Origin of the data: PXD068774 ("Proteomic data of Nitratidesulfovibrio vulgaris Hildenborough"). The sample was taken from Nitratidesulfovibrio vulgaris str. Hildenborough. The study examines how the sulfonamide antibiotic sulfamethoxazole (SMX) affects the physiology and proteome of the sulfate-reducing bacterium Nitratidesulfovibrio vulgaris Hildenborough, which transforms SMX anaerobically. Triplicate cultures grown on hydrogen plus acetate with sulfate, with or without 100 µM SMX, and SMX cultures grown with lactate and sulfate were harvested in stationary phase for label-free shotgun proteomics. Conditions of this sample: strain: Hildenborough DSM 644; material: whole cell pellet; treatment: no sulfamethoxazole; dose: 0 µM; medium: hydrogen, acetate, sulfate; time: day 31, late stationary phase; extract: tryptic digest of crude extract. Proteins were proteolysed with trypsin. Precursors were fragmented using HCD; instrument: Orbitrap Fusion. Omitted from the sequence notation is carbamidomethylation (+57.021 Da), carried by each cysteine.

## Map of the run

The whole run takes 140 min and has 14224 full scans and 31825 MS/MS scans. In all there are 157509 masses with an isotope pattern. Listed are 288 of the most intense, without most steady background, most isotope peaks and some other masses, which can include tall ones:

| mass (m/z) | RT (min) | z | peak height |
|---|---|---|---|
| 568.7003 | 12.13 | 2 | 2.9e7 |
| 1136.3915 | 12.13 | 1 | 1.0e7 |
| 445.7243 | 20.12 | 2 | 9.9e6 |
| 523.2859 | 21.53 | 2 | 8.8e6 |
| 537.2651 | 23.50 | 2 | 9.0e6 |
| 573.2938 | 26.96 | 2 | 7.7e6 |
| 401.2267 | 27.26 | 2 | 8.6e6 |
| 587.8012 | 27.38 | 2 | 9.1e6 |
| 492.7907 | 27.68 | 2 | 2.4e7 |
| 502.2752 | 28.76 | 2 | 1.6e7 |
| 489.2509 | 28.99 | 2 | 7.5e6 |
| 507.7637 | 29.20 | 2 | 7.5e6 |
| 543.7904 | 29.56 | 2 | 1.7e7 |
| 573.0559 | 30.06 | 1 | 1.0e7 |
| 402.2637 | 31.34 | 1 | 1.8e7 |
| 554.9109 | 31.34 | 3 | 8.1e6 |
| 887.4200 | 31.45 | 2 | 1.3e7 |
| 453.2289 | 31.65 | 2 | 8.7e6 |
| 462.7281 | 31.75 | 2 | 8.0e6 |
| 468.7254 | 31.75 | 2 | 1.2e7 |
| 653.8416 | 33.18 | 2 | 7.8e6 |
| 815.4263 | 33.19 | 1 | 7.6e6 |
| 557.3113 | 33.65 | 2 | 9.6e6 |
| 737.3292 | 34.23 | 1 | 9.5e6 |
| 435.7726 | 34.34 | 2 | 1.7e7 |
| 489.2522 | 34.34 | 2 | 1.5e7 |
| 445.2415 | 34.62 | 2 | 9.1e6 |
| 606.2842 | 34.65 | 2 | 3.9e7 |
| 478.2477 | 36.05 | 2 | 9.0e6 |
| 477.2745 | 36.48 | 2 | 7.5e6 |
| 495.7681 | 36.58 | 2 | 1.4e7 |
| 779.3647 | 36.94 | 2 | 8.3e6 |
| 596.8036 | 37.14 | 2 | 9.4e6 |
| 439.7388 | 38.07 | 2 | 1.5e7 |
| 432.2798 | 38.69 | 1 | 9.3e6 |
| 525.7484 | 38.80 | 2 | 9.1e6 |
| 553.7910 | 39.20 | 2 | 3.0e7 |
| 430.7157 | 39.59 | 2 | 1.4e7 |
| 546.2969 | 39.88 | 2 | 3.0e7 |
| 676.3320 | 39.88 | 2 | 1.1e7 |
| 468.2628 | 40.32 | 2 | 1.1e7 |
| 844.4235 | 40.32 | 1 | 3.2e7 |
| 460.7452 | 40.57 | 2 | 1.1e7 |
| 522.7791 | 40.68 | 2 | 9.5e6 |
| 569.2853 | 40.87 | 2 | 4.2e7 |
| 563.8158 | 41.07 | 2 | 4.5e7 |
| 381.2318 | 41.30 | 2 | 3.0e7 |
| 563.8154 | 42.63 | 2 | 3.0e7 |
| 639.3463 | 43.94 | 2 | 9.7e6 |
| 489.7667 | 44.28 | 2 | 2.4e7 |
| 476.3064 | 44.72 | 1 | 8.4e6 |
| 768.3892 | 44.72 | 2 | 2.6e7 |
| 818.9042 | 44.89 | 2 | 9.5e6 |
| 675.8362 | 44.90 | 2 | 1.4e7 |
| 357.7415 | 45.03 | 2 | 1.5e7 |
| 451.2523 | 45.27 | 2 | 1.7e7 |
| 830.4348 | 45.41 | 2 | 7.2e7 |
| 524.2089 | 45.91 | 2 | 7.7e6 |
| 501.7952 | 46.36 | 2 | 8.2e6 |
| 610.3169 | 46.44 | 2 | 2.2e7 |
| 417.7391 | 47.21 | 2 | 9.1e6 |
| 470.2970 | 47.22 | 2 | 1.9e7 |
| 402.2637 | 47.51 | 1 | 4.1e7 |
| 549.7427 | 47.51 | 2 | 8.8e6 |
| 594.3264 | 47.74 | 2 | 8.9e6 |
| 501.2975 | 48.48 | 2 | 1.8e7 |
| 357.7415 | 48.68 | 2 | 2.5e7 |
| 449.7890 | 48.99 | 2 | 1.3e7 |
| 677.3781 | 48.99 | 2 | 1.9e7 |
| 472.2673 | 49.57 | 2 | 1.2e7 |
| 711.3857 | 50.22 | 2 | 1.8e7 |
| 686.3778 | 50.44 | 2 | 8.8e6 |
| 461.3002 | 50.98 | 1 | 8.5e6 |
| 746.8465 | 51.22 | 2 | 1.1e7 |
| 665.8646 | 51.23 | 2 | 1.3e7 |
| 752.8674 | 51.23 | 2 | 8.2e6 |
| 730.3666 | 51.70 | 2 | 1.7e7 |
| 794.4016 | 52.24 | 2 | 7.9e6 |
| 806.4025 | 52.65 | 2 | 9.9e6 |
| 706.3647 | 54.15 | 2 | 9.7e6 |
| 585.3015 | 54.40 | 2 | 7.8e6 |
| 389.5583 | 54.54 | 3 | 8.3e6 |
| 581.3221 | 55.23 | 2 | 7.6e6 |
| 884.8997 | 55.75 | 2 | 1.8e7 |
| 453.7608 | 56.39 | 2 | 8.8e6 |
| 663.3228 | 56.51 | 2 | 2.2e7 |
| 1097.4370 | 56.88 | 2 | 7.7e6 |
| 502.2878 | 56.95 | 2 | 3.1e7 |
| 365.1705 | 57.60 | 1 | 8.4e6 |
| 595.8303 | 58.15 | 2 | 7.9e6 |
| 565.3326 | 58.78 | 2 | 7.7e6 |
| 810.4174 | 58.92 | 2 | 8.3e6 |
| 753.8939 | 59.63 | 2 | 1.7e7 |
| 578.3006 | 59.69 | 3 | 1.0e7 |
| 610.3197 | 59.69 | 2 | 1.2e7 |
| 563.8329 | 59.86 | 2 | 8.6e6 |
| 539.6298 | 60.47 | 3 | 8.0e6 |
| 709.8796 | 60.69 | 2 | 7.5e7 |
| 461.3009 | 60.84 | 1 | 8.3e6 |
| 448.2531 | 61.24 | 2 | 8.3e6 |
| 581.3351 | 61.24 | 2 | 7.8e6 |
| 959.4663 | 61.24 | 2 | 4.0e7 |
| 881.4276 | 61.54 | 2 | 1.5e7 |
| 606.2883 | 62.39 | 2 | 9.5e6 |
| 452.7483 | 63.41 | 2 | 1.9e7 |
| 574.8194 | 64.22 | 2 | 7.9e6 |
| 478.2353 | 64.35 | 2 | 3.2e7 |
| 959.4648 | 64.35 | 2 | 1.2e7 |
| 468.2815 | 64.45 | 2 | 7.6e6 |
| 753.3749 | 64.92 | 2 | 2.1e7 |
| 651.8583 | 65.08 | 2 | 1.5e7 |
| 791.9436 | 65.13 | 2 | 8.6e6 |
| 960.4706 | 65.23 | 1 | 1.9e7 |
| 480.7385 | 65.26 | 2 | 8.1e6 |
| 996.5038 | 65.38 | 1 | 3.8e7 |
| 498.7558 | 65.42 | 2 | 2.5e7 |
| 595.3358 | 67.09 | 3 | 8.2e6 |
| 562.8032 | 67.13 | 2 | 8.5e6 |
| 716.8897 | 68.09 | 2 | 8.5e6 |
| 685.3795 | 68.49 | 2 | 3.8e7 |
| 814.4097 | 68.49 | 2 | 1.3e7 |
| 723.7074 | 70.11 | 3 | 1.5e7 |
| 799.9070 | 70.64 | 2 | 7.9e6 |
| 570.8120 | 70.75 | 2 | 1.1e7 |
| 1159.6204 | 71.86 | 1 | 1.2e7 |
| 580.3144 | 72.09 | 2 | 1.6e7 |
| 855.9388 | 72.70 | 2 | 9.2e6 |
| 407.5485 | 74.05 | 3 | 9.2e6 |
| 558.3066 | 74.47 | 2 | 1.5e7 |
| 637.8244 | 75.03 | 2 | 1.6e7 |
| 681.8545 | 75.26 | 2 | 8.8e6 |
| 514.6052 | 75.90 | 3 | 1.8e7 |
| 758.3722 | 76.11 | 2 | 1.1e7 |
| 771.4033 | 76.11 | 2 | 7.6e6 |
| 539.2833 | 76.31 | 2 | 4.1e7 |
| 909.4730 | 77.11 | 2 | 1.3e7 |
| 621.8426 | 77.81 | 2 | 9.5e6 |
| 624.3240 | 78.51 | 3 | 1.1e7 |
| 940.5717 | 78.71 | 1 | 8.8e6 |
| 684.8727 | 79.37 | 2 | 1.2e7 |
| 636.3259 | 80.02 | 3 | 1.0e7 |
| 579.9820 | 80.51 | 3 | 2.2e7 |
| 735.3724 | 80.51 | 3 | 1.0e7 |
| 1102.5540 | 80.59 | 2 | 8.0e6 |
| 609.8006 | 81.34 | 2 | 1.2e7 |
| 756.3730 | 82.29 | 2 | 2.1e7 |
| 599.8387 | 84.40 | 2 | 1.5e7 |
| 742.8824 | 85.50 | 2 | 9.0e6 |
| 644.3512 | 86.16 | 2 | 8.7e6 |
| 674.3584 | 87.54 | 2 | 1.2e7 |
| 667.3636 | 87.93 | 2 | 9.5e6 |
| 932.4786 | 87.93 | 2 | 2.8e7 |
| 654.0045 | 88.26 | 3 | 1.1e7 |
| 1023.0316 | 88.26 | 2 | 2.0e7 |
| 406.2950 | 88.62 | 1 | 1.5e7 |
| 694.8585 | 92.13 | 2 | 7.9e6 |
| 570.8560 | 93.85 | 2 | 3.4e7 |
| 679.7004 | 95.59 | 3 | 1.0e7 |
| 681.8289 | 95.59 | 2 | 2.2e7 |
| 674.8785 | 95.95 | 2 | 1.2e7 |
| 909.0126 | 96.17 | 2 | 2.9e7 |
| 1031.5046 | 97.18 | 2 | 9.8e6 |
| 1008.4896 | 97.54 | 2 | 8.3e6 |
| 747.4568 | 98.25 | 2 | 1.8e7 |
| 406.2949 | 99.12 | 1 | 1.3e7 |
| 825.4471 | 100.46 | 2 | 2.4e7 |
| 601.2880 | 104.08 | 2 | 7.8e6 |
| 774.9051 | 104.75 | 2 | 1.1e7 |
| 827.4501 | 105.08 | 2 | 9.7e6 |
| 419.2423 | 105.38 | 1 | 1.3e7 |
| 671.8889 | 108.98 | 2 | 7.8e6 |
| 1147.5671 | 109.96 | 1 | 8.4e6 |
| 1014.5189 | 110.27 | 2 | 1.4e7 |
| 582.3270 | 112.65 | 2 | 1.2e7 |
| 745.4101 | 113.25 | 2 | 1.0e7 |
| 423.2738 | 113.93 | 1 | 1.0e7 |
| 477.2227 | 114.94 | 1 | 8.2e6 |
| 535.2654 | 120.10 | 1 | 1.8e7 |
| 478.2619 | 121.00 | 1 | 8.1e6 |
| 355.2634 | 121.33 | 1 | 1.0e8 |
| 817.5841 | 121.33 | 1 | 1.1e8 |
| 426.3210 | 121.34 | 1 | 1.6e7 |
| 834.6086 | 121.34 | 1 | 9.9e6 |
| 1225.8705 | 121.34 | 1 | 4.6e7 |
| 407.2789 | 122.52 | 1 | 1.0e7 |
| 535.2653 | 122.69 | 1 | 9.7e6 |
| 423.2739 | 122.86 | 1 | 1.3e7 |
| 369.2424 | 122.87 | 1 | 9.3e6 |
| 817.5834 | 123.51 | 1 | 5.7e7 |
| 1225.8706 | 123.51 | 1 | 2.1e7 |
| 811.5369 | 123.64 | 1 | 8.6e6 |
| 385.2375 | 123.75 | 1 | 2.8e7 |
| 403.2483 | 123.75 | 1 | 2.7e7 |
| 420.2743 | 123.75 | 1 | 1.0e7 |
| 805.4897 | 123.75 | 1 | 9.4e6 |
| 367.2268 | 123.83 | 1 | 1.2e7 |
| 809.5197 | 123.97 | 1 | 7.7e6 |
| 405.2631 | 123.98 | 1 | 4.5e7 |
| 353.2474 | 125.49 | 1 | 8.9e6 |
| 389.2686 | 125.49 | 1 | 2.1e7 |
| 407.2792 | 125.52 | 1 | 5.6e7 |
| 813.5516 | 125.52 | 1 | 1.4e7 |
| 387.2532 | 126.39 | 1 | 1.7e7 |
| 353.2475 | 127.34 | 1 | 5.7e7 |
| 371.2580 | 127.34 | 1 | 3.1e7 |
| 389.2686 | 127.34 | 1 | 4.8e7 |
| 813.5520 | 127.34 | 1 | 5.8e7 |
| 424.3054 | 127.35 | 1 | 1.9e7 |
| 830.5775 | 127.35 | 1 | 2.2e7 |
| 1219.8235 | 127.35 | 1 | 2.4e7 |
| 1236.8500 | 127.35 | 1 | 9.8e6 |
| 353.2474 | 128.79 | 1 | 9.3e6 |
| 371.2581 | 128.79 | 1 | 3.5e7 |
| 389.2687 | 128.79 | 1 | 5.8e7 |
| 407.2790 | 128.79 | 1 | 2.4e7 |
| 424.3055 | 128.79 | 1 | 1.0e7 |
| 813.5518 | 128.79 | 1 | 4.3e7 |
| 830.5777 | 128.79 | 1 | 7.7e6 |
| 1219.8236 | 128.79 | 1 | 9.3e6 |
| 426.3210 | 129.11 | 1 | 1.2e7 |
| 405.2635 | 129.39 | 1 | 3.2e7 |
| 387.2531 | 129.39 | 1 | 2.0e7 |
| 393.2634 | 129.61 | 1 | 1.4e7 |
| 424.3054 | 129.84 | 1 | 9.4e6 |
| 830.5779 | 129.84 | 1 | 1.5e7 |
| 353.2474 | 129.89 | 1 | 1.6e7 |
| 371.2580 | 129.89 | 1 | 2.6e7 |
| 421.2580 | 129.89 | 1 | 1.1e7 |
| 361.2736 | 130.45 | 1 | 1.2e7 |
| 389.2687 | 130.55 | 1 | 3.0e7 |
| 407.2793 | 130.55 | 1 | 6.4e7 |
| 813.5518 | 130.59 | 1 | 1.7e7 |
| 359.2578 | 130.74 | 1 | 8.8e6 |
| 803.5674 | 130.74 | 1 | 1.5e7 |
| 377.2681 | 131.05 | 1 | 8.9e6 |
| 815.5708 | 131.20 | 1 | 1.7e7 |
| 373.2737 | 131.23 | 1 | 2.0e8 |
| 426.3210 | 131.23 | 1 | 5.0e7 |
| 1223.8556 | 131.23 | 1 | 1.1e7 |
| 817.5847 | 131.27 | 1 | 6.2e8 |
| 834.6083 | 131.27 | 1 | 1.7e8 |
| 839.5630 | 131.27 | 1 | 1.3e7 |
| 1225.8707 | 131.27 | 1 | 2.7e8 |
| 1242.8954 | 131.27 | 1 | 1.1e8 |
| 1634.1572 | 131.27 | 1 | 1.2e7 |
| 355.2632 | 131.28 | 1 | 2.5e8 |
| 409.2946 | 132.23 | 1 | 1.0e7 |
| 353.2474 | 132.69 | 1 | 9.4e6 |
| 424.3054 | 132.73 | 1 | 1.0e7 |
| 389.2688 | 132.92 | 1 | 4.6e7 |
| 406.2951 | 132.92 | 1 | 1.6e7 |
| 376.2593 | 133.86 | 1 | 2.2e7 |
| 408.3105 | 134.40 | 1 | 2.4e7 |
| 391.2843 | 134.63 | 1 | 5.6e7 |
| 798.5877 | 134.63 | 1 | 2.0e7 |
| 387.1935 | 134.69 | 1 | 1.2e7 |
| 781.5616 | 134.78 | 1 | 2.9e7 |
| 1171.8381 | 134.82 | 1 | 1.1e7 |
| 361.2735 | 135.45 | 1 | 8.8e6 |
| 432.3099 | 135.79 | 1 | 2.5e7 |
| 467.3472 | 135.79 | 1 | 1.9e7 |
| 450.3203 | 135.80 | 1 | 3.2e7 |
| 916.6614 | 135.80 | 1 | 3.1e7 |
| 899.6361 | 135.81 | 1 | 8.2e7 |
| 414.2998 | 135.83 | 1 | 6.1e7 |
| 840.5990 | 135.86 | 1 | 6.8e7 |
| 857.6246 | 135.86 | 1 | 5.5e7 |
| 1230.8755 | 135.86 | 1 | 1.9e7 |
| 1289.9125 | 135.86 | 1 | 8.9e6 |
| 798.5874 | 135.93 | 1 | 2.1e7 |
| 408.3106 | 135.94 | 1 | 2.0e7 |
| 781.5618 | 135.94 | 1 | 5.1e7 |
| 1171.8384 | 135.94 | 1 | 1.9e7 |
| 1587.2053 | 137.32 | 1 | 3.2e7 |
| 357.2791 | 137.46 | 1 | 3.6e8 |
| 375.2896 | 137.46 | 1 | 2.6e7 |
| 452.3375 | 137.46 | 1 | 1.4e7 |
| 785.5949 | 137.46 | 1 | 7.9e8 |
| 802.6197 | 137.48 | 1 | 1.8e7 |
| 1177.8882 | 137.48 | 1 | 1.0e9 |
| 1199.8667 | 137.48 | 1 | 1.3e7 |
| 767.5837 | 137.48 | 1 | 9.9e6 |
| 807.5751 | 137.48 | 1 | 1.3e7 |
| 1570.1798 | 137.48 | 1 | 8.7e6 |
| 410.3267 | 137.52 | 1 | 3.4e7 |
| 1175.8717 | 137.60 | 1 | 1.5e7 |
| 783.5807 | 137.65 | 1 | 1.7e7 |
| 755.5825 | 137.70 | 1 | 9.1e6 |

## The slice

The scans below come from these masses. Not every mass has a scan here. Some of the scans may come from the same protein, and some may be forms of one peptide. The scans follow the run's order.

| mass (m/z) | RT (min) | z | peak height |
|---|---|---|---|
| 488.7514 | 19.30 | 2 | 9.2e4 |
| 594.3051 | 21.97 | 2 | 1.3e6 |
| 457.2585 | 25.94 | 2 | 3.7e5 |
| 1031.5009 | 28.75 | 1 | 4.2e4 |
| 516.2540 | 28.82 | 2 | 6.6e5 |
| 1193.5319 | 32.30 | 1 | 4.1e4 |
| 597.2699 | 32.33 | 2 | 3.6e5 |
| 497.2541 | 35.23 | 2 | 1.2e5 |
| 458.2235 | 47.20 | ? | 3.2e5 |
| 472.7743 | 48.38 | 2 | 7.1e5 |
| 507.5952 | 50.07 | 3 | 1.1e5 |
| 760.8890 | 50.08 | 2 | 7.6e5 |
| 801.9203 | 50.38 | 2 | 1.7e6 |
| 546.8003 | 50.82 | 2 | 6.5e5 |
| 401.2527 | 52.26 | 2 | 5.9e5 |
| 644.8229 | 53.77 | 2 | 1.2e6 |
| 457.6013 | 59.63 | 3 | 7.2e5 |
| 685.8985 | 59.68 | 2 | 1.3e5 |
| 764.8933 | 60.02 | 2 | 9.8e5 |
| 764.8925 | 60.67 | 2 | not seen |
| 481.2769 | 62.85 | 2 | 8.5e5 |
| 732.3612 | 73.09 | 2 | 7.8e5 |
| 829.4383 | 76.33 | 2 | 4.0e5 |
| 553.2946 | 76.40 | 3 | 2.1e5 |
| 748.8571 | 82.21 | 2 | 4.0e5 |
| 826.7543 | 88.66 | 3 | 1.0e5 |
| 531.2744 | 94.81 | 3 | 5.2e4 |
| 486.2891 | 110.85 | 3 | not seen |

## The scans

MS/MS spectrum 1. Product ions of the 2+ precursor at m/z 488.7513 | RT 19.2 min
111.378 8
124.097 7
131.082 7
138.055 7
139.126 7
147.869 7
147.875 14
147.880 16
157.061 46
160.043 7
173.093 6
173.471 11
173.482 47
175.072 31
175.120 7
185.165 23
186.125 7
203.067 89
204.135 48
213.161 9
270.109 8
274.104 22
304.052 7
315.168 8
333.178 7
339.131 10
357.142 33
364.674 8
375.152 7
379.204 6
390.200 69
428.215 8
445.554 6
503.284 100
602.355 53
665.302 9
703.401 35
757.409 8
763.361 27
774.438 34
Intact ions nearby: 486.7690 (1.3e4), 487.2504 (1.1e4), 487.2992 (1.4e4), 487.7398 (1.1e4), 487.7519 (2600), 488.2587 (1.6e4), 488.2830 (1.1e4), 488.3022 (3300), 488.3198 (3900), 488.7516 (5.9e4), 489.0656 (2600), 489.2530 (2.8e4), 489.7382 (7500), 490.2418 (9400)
Peptide call: SDATVIGEGK, 99%
Protein: HD domain/sensory box protein (DVU_1020, Q72DA9)
Ions assigned:
- 173.093: internal-AT
- 175.072: a2
- 185.165: internal-VI-28
- 186.125: y2-18
- 203.067: b2
- 204.135: y2
- 213.161: internal-VI
- 274.104: b3
- 315.168: y3-18
- 333.178: y3
- 357.142: b4-18
- 375.152: b4
- 390.200: y4
- 503.284: y5
- 602.355: y6
- 703.401: y7
- 757.409: y8-17
- 774.438: y8

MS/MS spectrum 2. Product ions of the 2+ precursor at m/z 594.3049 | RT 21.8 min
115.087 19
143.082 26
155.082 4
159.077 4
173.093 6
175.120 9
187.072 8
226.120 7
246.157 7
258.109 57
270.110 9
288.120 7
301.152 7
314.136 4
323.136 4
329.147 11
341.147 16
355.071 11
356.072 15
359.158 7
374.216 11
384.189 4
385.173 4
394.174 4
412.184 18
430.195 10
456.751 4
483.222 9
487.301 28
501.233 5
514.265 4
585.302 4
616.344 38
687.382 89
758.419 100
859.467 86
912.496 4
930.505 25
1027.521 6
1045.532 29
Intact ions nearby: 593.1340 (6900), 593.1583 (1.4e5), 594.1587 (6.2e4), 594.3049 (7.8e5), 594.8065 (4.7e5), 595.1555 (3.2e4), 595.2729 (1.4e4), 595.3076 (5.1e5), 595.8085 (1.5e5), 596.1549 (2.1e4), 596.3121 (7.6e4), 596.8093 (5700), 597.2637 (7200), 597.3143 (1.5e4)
Peptide call: unknown

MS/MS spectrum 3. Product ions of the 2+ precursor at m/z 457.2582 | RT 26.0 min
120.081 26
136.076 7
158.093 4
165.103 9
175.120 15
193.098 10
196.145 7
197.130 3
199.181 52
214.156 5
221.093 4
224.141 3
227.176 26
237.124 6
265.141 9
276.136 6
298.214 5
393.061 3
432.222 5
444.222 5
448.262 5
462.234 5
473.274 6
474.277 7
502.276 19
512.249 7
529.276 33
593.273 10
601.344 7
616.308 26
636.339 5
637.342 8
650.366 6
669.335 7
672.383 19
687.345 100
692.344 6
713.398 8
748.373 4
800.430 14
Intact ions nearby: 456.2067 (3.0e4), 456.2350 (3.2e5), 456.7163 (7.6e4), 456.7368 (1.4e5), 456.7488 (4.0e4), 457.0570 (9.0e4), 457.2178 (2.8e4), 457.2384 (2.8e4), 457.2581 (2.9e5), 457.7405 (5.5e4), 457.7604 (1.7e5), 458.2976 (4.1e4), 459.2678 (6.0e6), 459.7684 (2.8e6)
Peptide call: LLASPAGER, 99%
Protein: HD domain/sensory box protein (DVU_1020, Q72DA9)
Ions assigned:
- 158.093: y1-17
- 175.120: y1
- 199.181: a2
- 227.176: b2
- 265.141: y5(2+)
- 298.214: b3
- 432.222: y4
- 512.249: y5-17
- 529.276: y5
- 616.308: y6
- 669.335: y7-18
- 687.345: y7
- 800.430: y8

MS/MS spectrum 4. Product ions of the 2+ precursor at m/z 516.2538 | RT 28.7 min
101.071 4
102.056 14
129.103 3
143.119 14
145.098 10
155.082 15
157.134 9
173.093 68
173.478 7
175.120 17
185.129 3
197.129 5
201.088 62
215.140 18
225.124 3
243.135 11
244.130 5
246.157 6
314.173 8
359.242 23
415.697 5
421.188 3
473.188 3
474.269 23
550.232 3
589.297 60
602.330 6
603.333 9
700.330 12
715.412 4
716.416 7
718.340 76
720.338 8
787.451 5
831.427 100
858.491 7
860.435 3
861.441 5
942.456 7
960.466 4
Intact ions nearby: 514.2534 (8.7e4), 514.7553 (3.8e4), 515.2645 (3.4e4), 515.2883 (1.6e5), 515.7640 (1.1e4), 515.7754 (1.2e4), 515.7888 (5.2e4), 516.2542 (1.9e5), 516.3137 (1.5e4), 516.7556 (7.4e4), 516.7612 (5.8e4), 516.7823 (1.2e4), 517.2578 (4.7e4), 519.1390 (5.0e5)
Peptide call: AELEDDLAR, 99%
Protein: HD domain/sensory box protein (DVU_1020, Q72DA9)
Ions assigned:
- 102.056: imm. E
- 157.134: internal-LA-28
- 173.093: a2
- 175.120: y1
- 185.129: internal-LA
- 201.088: b2
- 215.140: internal-EL-28
- 225.124: internal-EL-18
- 243.135: internal-EL
- 246.157: y2
- 314.173: b3
- 359.242: y3
- 473.188: internal-LEDD
- 474.269: y4
- 589.297: y5
- 700.330: y6-18
- 718.340: y6
- 831.427: y7
- 942.456: y8-18
- 960.466: y8

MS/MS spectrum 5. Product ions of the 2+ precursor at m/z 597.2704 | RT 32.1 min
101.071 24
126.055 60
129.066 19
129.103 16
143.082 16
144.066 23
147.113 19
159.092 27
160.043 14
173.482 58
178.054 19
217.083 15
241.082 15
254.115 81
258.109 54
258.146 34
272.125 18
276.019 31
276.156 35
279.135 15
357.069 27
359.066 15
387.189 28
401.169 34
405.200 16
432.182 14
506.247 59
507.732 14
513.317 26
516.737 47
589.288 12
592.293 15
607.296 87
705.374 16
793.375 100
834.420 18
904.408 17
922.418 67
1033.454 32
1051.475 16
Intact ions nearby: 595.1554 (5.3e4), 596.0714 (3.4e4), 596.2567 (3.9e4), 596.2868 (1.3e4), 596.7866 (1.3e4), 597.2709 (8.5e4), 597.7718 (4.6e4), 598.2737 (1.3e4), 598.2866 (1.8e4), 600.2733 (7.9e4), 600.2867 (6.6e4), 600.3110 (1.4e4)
Peptide call: (ac)-TQEWTTEEK, 99%
Protein: HD domain/sensory box protein (DVU_1020, Q72DA9)
Ions assigned:
- 101.071: imm. Q
- 129.103: y1-18
- 144.066: b1
- 147.113: y1
- 159.092: imm. W
- 254.115: b2-18
- 258.109: internal-QE
- 258.146: y2-18
- 272.125: b2
- 276.156: y2
- 387.189: y3-18
- 401.169: b3
- 405.200: y3
- 506.247: y4
- 516.737: y8-18(2+)
- 589.288: y5-18
- 607.296: y5
- 793.375: y6
- 904.408: y7-18
- 922.418: y7
- 1033.454: y8-17

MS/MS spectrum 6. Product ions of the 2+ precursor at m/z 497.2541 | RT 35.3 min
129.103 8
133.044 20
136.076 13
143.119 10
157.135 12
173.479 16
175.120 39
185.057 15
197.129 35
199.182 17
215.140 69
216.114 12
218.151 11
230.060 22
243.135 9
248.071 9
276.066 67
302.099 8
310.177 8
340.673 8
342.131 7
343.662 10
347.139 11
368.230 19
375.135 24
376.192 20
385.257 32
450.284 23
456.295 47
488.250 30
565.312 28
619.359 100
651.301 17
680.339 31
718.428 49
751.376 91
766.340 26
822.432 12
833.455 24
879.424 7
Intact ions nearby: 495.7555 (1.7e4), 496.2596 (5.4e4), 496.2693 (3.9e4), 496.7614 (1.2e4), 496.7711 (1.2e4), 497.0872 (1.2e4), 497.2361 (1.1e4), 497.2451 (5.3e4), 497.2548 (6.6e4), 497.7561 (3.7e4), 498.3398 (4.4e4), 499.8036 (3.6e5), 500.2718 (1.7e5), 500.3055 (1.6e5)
Peptide call: EIADDFKR, 99%
Protein: HD domain/sensory box protein (DVU_1020, Q72DA9)
Ions assigned:
- 175.120: y1
- 215.140: a2
- 243.135: b2
- 302.099: internal-ADD
- 340.673: y5(2+)
- 376.192: y6(2+)
- 450.284: y3
- 488.250: parent-18(2+)
- 565.312: y4
- 680.339: y5
- 751.376: y6
Probable second peptide in the scan: CDVYAPIR/2 at m/z 497.25, with b2 276.066, b3 375.135, y3 385.257, y4 456.295, y5 619.359, y6 718.428, y7 833.455

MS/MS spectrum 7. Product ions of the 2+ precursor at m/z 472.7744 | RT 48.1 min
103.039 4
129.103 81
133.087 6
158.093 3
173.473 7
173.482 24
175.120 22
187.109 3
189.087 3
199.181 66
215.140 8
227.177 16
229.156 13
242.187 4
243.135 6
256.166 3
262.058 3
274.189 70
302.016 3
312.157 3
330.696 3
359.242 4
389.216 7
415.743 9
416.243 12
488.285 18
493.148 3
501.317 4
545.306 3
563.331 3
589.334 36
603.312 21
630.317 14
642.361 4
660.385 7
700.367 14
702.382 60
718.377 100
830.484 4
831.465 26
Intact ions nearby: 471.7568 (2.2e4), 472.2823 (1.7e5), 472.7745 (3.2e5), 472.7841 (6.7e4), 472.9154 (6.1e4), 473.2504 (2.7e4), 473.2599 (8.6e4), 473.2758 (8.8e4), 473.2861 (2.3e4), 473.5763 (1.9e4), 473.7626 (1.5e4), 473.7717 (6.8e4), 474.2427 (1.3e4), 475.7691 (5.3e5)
Peptide call: LLESLDVR, 99%
Protein: HD domain/sensory box protein (DVU_1020, Q72DA9)
Ions assigned:
- 158.093: y1-17
- 175.120: y1
- 199.181: a2
- 215.140: internal-LE-28
- 227.177: b2
- 243.135: internal-LE
- 274.189: y2
- 389.216: y3
- 589.334: y5
- 700.367: y6-18
- 718.377: y6
- 831.465: y7
Probable second peptide in the scan: IKVDEAIR/2 at m/z 472.28, with b2 242.187, y3 359.242, y4 488.285, y5 603.312, y6 702.382

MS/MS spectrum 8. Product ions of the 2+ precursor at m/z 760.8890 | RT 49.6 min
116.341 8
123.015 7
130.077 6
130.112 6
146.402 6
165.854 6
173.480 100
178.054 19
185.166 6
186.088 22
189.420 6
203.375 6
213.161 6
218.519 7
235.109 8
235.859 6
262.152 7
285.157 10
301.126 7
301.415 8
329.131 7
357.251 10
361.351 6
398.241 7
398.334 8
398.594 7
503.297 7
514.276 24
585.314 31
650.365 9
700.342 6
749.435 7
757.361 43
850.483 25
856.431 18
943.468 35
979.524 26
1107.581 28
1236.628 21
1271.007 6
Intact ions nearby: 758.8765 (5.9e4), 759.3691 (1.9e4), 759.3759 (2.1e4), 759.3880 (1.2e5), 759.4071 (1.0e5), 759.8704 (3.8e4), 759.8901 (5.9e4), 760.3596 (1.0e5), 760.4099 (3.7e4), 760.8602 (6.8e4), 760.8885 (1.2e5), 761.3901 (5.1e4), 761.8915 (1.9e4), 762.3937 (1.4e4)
Peptide call: GQVEQETVFLQSR, 99%
Protein: HD domain/sensory box protein (DVU_1020, Q72DA9)
Ions assigned:
- 186.088: b2
- 262.152: y2
- 285.157: b3
- 503.297: y4
- 650.365: y5
- 749.435: y6
- 850.483: y7
- 979.524: y8
- 1107.581: y9
- 1236.628: y10

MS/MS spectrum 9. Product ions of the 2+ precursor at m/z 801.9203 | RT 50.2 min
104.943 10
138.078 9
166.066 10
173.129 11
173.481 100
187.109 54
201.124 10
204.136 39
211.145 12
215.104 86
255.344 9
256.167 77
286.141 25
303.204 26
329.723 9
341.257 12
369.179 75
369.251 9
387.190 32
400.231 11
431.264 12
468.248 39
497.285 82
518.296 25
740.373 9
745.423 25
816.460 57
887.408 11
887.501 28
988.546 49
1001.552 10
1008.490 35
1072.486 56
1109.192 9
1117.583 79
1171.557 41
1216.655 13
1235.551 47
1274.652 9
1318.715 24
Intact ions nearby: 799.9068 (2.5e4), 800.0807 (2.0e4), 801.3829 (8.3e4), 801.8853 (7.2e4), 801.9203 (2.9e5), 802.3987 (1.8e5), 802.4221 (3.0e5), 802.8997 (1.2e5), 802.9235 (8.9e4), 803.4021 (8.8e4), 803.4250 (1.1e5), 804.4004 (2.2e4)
Peptide call: DVATVETAANLSQVGK, 99%
Protein: HD domain/sensory box protein (DVU_1020, Q72DA9)
Ions assigned:
- 173.129: internal-TV-28
- 187.109: a2
- 201.124: internal-TV
- 204.136: y2
- 215.104: b2
- 286.141: b3
- 303.204: y3
- 369.179: b4-18
- 387.190: b4
- 431.264: y4
- 468.248: b5-18
- 518.296: y5
- 745.423: y7
- 816.460: y8
- 887.501: y9
- 988.546: y10
- 1117.583: y11
- 1216.655: y12
Probable second peptide in the scan: AALIYGQM(ox)NEPPGAR/2 at m/z 802.40, with b3 256.167, b4 369.251, y4 400.231, y5 497.285, y7 740.373, y8 887.408, y10 1072.486, y11 1235.551

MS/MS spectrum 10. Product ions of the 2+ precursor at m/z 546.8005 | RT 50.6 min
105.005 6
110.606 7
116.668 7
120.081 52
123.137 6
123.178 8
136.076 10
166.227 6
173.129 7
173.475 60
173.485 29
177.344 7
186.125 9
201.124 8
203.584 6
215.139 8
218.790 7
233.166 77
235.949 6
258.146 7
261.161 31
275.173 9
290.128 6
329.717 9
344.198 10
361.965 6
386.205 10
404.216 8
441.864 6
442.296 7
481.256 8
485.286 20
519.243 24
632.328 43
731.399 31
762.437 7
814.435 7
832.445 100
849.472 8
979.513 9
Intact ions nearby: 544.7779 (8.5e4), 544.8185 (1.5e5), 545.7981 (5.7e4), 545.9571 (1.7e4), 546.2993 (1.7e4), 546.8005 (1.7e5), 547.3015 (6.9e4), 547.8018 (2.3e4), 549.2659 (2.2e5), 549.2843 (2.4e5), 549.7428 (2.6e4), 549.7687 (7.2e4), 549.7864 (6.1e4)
Peptide call: LFTVIDEQK, 99%
Protein: HD domain/sensory box protein (DVU_1020, Q72DA9)
Ions assigned:
- 120.081: imm. F
- 173.129: internal-TV-28
- 201.124: internal-TV
- 233.166: a2
- 258.146: y2-17
- 261.161: b2
- 275.173: y2
- 344.198: b3-18
- 386.205: y3-18
- 404.216: y3
- 481.256: y8-18(2+)
- 519.243: y4
- 632.328: y5
- 731.399: y6
- 814.435: y7-18
- 832.445: y7
- 979.513: y8

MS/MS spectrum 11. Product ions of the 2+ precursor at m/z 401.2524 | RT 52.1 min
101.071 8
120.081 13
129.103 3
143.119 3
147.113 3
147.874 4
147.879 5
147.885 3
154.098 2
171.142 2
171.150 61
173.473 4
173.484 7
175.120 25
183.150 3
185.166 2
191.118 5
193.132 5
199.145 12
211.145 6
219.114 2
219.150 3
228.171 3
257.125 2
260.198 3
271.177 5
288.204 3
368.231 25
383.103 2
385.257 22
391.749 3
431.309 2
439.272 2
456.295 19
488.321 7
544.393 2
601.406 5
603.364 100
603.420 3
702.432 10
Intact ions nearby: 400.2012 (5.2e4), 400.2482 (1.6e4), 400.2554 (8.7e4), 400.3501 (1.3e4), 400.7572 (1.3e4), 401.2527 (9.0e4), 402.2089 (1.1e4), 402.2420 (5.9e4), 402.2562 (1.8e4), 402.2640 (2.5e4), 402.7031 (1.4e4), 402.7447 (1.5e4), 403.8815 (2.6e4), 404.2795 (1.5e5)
Peptide call: VVFAPLR, 99%
Protein: HD domain/sensory box protein (DVU_1020, Q72DA9)
Ions assigned:
- 120.081: imm. F
- 171.150: a2
- 175.120: y1
- 183.150: internal-PL-28
- 191.118: internal-FA-28
- 199.145: b2
- 211.145: internal-PL
- 219.114: internal-FA
- 271.177: y2-17
- 288.204: y2
- 368.231: y3-17
- 385.257: y3
- 439.272: y4-17
- 456.295: y4
- 603.364: y5
- 702.432: y6

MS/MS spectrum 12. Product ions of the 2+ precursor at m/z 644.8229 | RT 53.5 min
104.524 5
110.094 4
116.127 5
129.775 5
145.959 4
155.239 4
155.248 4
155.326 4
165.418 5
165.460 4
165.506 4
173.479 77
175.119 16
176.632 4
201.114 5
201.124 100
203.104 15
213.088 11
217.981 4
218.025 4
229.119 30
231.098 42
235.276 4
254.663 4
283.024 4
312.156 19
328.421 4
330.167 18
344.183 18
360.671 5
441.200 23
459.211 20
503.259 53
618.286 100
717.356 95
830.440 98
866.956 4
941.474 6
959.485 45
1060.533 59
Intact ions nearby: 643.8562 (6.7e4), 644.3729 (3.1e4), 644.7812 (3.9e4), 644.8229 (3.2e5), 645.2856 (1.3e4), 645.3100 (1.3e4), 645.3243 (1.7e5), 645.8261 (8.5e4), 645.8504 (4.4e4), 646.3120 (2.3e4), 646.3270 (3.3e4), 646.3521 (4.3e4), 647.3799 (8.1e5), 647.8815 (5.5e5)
Peptide call: DITELVDAQER, 99%
Protein: HD domain/sensory box protein (DVU_1020, Q72DA9)
Ions assigned:
- 175.119: y1
- 201.124: a2
- 203.104: internal-TE-28
- 213.088: internal-TE-18
- 229.119: b2
- 231.098: internal-TE
- 312.156: b3-18
- 330.167: b3
- 344.183: internal-ITE
- 441.200: b4-18
- 459.211: b4
- 503.259: y4
- 618.286: y5
- 717.356: y6
- 830.440: y7
- 941.474: y8-18
- 959.485: y8
- 1060.533: y9

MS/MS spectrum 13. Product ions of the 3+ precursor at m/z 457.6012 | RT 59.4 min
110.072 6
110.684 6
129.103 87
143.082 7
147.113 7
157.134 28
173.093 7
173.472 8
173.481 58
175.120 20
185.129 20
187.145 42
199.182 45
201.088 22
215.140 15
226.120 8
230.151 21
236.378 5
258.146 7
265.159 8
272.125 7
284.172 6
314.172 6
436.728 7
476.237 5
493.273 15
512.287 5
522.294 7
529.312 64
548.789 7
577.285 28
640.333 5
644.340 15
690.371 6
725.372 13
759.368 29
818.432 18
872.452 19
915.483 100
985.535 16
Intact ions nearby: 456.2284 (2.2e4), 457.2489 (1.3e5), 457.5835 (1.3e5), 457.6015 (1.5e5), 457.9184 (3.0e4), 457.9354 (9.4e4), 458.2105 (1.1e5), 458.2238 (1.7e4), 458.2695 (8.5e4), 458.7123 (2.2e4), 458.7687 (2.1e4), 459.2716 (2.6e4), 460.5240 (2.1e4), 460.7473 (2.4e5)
Peptide call: LLTKPGALTAEEK, 98%
Protein: HD domain/sensory box protein (DVU_1020, Q72DA9)
Ions assigned:
- 129.103: y1-18
- 147.113: y1
- 199.182: a2
- 226.120: internal-PGA
- 258.146: y2-18
- 476.237: y4
- 522.294: y10(2+)
- 577.285: y5
- 690.371: y6
- 818.432: y8
- 915.483: y9
Probable second peptide in the scan: LAAELLDDPKER/3 at m/z 457.25, with y1 175.120, b2 185.129, y4 529.312, y5 644.340, y6 759.368, y7 872.452, y8 985.535

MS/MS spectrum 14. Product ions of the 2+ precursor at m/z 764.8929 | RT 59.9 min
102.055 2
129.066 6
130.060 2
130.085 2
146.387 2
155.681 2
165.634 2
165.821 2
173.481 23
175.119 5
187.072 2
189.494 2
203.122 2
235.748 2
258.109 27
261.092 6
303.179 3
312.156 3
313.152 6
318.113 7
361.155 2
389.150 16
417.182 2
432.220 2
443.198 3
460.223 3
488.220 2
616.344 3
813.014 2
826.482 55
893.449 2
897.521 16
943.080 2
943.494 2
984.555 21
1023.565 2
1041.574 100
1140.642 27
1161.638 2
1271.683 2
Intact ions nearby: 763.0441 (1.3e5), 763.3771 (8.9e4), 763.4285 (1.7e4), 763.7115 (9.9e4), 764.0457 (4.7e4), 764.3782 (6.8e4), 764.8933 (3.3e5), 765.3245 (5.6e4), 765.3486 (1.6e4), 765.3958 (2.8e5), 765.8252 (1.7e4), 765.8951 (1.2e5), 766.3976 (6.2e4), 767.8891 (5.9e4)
Peptide call: AGEMVGSAPLALEGAR, 99%
Protein: HD domain/sensory box protein (DVU_1020, Q72DA9)
Ions assigned:
- 102.055: imm. E
- 129.066: b2
- 175.119: y1
- 187.072: internal-GE
- 258.109: b3
- 261.092: internal-EM
- 303.179: y3
- 313.152: internal-GSAP
- 318.113: internal-GEM
- 361.155: a4
- 389.150: b4
- 417.182: internal-GEMV
- 432.220: y4
- 460.223: a5
- 488.220: b5
- 616.344: y6
- 826.482: y8
- 897.521: y9
- 984.555: y10
- 1023.565: y11-18
- 1041.574: y11
- 1140.642: y12
- 1271.683: y13

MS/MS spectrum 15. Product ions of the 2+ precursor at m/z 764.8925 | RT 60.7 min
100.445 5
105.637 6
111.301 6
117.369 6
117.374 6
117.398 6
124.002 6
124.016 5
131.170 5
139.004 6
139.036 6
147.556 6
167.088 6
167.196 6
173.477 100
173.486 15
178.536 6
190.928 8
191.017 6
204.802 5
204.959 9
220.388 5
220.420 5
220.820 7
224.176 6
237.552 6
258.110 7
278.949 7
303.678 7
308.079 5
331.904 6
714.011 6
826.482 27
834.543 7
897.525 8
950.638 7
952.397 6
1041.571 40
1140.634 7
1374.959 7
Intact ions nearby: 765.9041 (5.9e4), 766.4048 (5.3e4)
Same precursor as scan 14. The peaks in common include scan 14's b3, y8, y9, y11 and y12.
Peptide call: AGEMVGSAPLALEGAR, 90%
Protein: HD domain/sensory box protein (DVU_1020, Q72DA9)
Ions assigned:
- 258.110: b3
- 826.482: y8
- 897.525: y9
- 1041.571: y11
- 1140.634: y12

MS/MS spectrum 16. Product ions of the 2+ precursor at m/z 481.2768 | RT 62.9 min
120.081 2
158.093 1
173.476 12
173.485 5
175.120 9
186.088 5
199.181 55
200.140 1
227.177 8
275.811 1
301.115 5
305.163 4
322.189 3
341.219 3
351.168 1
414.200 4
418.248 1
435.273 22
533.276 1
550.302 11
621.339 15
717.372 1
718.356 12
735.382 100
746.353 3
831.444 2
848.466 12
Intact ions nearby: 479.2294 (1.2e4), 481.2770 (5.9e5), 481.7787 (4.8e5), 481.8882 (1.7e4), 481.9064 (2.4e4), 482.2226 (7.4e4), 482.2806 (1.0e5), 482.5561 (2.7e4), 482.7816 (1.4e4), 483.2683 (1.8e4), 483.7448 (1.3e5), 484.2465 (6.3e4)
Peptide call: LINADLFR, 99%
Protein: HD domain/sensory box protein (DVU_1020, Q72DA9)
Ions assigned:
- 120.081: imm. F
- 158.093: y1-17
- 175.120: y1
- 186.088: internal-NA
- 199.181: a2
- 227.177: b2
- 301.115: internal-NAD
- 305.163: y2-17
- 322.189: y2
- 341.219: b3
- 414.200: internal-INAD
- 418.248: y3-17
- 435.273: y3
- 533.276: y4-17
- 550.302: y4
- 621.339: y5
- 717.372: y6-18
- 718.356: y6-17
- 735.382: y6
- 831.444: y7-17
- 848.466: y7

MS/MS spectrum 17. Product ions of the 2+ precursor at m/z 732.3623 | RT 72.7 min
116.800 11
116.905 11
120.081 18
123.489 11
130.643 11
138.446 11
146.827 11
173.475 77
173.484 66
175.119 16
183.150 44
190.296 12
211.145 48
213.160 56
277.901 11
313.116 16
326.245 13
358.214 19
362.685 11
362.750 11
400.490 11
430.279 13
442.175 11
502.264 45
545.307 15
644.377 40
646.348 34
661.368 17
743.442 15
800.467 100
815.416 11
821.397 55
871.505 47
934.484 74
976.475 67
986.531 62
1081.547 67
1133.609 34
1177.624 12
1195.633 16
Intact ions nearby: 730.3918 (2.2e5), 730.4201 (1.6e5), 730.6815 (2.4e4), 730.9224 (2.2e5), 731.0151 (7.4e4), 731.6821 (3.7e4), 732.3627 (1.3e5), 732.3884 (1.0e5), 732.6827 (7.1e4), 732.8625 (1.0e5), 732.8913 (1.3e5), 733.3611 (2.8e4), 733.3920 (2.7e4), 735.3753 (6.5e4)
Peptide call: EGGSFDAGVVDALAR, 99%
Protein: HD domain/sensory box protein (DVU_1020, Q72DA9)
Ions assigned:
- 120.081: imm. F
- 175.119: y1
- 313.116: b4-18
- 430.279: y4
- 545.307: y5
- 644.377: y6
- 743.442: y7
- 800.467: y8
- 871.505: y9
- 986.531: y10
- 1133.609: y11
Probable second peptide in the scan: ATPLFLCSNLTAR/2 at m/z 732.39, with y6 661.368, y7 821.397, y8 934.484, y9 1081.547

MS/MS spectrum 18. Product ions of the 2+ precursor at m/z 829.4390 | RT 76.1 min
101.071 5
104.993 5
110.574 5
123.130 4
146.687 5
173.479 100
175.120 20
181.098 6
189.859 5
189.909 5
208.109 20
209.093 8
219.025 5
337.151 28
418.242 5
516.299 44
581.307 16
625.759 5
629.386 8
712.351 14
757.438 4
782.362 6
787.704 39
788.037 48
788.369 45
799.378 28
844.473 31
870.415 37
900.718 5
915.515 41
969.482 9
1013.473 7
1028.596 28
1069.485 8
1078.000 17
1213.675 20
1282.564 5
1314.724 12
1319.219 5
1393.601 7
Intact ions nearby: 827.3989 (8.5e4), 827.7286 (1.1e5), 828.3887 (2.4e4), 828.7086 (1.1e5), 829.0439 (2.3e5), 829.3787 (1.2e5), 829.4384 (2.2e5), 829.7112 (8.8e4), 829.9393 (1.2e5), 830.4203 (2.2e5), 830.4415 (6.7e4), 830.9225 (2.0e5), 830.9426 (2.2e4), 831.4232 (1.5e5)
Peptide call: AGSQTGQLASQLPLMR, 99%
Protein: HD domain/sensory box protein (DVU_1020, Q72DA9)
Ions assigned:
- 101.071: a2
- 175.120: y1
- 516.299: y4
- 629.386: y5
- 757.438: y6
- 844.473: y7
- 915.515: y8
- 1028.596: y9
- 1213.675: y11
- 1314.724: y12

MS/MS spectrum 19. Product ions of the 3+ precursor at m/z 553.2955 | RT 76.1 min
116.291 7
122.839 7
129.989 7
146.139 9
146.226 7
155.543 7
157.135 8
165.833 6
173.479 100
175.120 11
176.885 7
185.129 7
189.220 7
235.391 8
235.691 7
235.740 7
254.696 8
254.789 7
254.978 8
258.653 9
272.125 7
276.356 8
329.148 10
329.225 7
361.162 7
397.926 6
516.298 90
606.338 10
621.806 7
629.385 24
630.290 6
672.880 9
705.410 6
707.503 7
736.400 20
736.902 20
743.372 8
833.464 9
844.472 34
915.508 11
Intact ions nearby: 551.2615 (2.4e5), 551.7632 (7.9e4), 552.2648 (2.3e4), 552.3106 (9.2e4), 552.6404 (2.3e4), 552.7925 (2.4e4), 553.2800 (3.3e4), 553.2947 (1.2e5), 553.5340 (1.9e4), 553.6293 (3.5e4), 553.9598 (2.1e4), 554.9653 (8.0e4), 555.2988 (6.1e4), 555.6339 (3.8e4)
Same neutral mass as scan 18, at another charge and at about the same time. Recurring here: scan 18's y1, y4, y5, y7 and y8.
Peptide call: AGSQTGQLASQLPLMR, 90%
Protein: HD domain/sensory box protein (DVU_1020, Q72DA9)
Ions assigned:
- 175.120: y1
- 258.653: y4(2+)
- 516.298: y4
- 629.385: y5
- 630.290: b7
- 743.372: b8
- 844.472: y7
- 915.508: y8

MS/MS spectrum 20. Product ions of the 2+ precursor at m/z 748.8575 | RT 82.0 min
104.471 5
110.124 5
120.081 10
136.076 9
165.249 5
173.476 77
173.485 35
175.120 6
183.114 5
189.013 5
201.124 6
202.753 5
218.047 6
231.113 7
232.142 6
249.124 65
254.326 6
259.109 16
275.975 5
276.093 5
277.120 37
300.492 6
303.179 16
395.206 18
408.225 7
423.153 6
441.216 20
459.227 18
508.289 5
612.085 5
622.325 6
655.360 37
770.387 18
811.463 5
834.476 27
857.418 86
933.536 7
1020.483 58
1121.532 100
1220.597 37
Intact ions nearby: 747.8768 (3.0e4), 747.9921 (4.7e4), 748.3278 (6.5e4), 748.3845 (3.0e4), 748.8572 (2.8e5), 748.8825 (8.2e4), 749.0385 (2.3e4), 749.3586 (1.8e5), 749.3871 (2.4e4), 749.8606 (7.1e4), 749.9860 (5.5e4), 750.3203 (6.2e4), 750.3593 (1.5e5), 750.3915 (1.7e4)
Peptide call: EFVTYSDFIYGR, 99%
Protein: HD domain/sensory box protein (DVU_1020, Q72DA9)
Ions assigned:
- 120.081: imm. F
- 136.076: imm. Y
- 175.120: y1
- 183.114: internal-VT-18
- 201.124: internal-VT
- 232.142: y2
- 249.124: a2
- 259.109: b2-18
- 277.120: b2
- 395.206: y3
- 459.227: b4-18
- 508.289: y4
- 655.360: y5
- 770.387: y6
- 857.418: y7
- 1020.483: y8
- 1121.532: y9
- 1220.597: y10

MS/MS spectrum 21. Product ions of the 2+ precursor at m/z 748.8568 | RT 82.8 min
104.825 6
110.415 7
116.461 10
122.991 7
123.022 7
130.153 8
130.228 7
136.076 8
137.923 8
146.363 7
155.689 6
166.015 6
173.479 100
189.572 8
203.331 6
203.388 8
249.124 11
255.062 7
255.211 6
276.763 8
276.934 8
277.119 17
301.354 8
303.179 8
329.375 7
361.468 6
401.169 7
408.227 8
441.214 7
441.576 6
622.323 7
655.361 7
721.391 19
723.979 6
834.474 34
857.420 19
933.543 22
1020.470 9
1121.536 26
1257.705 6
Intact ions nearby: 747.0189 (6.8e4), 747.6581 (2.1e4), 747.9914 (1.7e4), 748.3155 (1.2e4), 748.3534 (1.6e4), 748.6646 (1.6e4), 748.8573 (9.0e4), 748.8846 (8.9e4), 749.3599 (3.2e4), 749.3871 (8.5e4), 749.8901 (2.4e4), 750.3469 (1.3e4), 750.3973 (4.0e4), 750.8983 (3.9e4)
The same precursor as scan 20. The peaks in common include scan 20's b2, y5, y7 and y9.
Peptide call: EFVTYSDFIYGR, 90%
Protein: HD domain/sensory box protein (DVU_1020, Q72DA9)
Ions assigned:
- 136.076: imm. Y
- 249.124: a2
- 277.119: b2
- 655.361: y5
- 857.420: y7
- 1121.536: y9
Probable second peptide in the scan: LGDDYVLVDVNFK/2 at m/z 748.89, with b4 401.169, y3 408.227, y5 622.323, y6 721.391, y7 834.474, y8 933.543

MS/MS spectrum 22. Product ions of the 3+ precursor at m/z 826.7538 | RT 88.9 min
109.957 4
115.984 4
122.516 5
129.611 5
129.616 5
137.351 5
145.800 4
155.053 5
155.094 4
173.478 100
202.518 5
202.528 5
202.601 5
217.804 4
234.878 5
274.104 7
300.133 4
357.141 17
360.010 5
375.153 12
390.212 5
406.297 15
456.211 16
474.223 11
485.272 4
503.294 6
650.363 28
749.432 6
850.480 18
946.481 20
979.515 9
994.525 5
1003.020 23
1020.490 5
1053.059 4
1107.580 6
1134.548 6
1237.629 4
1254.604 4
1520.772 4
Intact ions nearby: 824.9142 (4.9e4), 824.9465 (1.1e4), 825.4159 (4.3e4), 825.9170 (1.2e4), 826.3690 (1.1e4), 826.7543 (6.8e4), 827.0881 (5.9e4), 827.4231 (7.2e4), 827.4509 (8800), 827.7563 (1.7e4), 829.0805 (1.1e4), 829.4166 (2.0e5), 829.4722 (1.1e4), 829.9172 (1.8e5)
Compared with scan 8, the neutral mass is about 957.48 Da heavier. The peaks in common include scan 8's y4, y5, y6, y7, y8 and y9.
Peptide call: SDATVIGEGKGQVEQETVFLQSR, 99%
Protein: HD domain/sensory box protein (DVU_1020, Q72DA9)
Ions assigned:
- 274.104: b3
- 357.141: b4-18
- 375.153: b4
- 390.212: y3
- 456.211: b5-18
- 474.223: b5
- 503.294: y4
- 650.363: y5
- 749.432: y6
- 850.480: y7
- 946.481: y17(2+)
- 979.515: y8
- 1003.020: y18(2+)
- 1107.580: y9
- 1520.772: y13

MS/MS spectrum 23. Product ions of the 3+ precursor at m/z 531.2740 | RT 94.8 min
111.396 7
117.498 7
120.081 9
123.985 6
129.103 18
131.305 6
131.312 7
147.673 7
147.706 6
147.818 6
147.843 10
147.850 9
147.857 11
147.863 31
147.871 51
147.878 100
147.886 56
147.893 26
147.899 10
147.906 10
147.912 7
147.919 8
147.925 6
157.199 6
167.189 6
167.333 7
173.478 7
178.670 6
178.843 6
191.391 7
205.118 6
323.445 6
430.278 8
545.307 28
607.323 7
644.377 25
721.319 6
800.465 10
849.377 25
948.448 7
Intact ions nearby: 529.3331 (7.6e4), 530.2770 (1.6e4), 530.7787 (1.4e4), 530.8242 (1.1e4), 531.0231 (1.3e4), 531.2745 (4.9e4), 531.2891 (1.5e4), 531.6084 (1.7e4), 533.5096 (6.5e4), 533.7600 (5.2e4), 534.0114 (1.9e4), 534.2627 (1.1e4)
Compared with scan 17, the neutral mass is about 128.09 Da heavier. The peaks in common include scan 17's y4, y5, y6 and y8.
Peptide call: KEGGSFDAGVVDALAR, 90%
Protein: HD domain/sensory box protein (DVU_1020, Q72DA9)
Ions assigned:
- 120.081: imm. F
- 430.278: y4
- 545.307: y5
- 644.377: y6
- 721.319: b7
- 800.465: y8
- 849.377: b9
- 948.448: b10

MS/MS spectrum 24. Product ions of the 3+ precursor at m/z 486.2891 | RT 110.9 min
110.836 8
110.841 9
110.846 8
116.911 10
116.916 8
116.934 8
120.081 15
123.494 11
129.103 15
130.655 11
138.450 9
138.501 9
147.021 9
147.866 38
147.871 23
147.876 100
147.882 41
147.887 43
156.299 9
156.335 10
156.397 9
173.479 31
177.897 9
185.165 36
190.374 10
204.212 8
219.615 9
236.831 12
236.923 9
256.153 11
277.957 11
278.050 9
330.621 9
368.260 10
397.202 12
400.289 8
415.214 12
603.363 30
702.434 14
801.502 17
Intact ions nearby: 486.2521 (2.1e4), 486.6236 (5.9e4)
Peptide call: VLEEGKVVFAPLR, 90%
Protein: HD domain/sensory box protein (DVU_1020, Q72DA9)
Ions assigned:
- 120.081: imm. F
- 185.165: a2
- 603.363: y5
- 702.434: y6
- 801.502: y7

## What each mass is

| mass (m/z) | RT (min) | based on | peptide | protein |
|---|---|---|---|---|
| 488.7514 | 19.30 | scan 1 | SDATVIGEGK | HD domain/sensory box protein (Q72DA9) |
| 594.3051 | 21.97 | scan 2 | unknown | - |
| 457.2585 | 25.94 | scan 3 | LLASPAGER | HD domain/sensory box protein (Q72DA9) |
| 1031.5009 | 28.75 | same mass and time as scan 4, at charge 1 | AELEDDLAR | HD domain/sensory box protein (Q72DA9) |
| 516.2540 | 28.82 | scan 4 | AELEDDLAR | HD domain/sensory box protein (Q72DA9) |
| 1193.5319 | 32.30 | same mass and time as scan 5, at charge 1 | (ac)-TQEWTTEEK | HD domain/sensory box protein (Q72DA9) |
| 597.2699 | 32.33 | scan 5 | (ac)-TQEWTTEEK | HD domain/sensory box protein (Q72DA9) |
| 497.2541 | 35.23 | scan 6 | EIADDFKR | HD domain/sensory box protein (Q72DA9) |
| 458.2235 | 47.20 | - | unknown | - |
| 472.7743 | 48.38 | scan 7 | LLESLDVR | HD domain/sensory box protein (Q72DA9) |
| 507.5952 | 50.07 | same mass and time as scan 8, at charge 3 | GQVEQETVFLQSR | HD domain/sensory box protein (Q72DA9) |
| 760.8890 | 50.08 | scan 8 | GQVEQETVFLQSR | HD domain/sensory box protein (Q72DA9) |
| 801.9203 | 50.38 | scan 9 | DVATVETAANLSQVGK | HD domain/sensory box protein (Q72DA9) |
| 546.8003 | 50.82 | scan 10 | LFTVIDEQK | HD domain/sensory box protein (Q72DA9) |
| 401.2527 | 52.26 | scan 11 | VVFAPLR | HD domain/sensory box protein (Q72DA9) |
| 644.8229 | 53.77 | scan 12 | DITELVDAQER | HD domain/sensory box protein (Q72DA9) |
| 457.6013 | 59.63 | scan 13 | LLTKPGALTAEEK | HD domain/sensory box protein (Q72DA9) |
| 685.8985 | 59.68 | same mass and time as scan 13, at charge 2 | LLTKPGALTAEEK | HD domain/sensory box protein (Q72DA9) |
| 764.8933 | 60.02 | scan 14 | AGEMVGSAPLALEGAR | HD domain/sensory box protein (Q72DA9) |
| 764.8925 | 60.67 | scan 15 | AGEMVGSAPLALEGAR | HD domain/sensory box protein (Q72DA9) |
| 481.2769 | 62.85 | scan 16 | LINADLFR | HD domain/sensory box protein (Q72DA9) |
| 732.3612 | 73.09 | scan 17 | EGGSFDAGVVDALAR | HD domain/sensory box protein (Q72DA9) |
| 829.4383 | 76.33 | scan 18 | AGSQTGQLASQLPLMR | HD domain/sensory box protein (Q72DA9) |
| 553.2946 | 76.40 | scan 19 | AGSQTGQLASQLPLMR | HD domain/sensory box protein (Q72DA9) |
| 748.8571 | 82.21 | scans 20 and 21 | EFVTYSDFIYGR | HD domain/sensory box protein (Q72DA9) |
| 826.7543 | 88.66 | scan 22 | SDATVIGEGKGQVEQETVFLQSR | HD domain/sensory box protein (Q72DA9) |
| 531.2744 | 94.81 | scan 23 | KEGGSFDAGVVDALAR | HD domain/sensory box protein (Q72DA9) |
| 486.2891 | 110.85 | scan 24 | VLEEGKVVFAPLR | HD domain/sensory box protein (Q72DA9) |

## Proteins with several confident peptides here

- Scans 1, 3, 4, 5, 6, 7, 8, 9, 10, 11, 12, 13, 14, 15, 16, 17, 18, 19, 20, 21, 22, 23 and 24: 20 peptides of HD domain/sensory box protein (DVU_1020, Q72DA9). These scans cover residues 2-10, 54-62, 89-96, 121-136, 141-152, 182-194, 236-251, 364-380, 441-463, 491-501, 548-563, 570-582 and 667-699 of its 701 residues.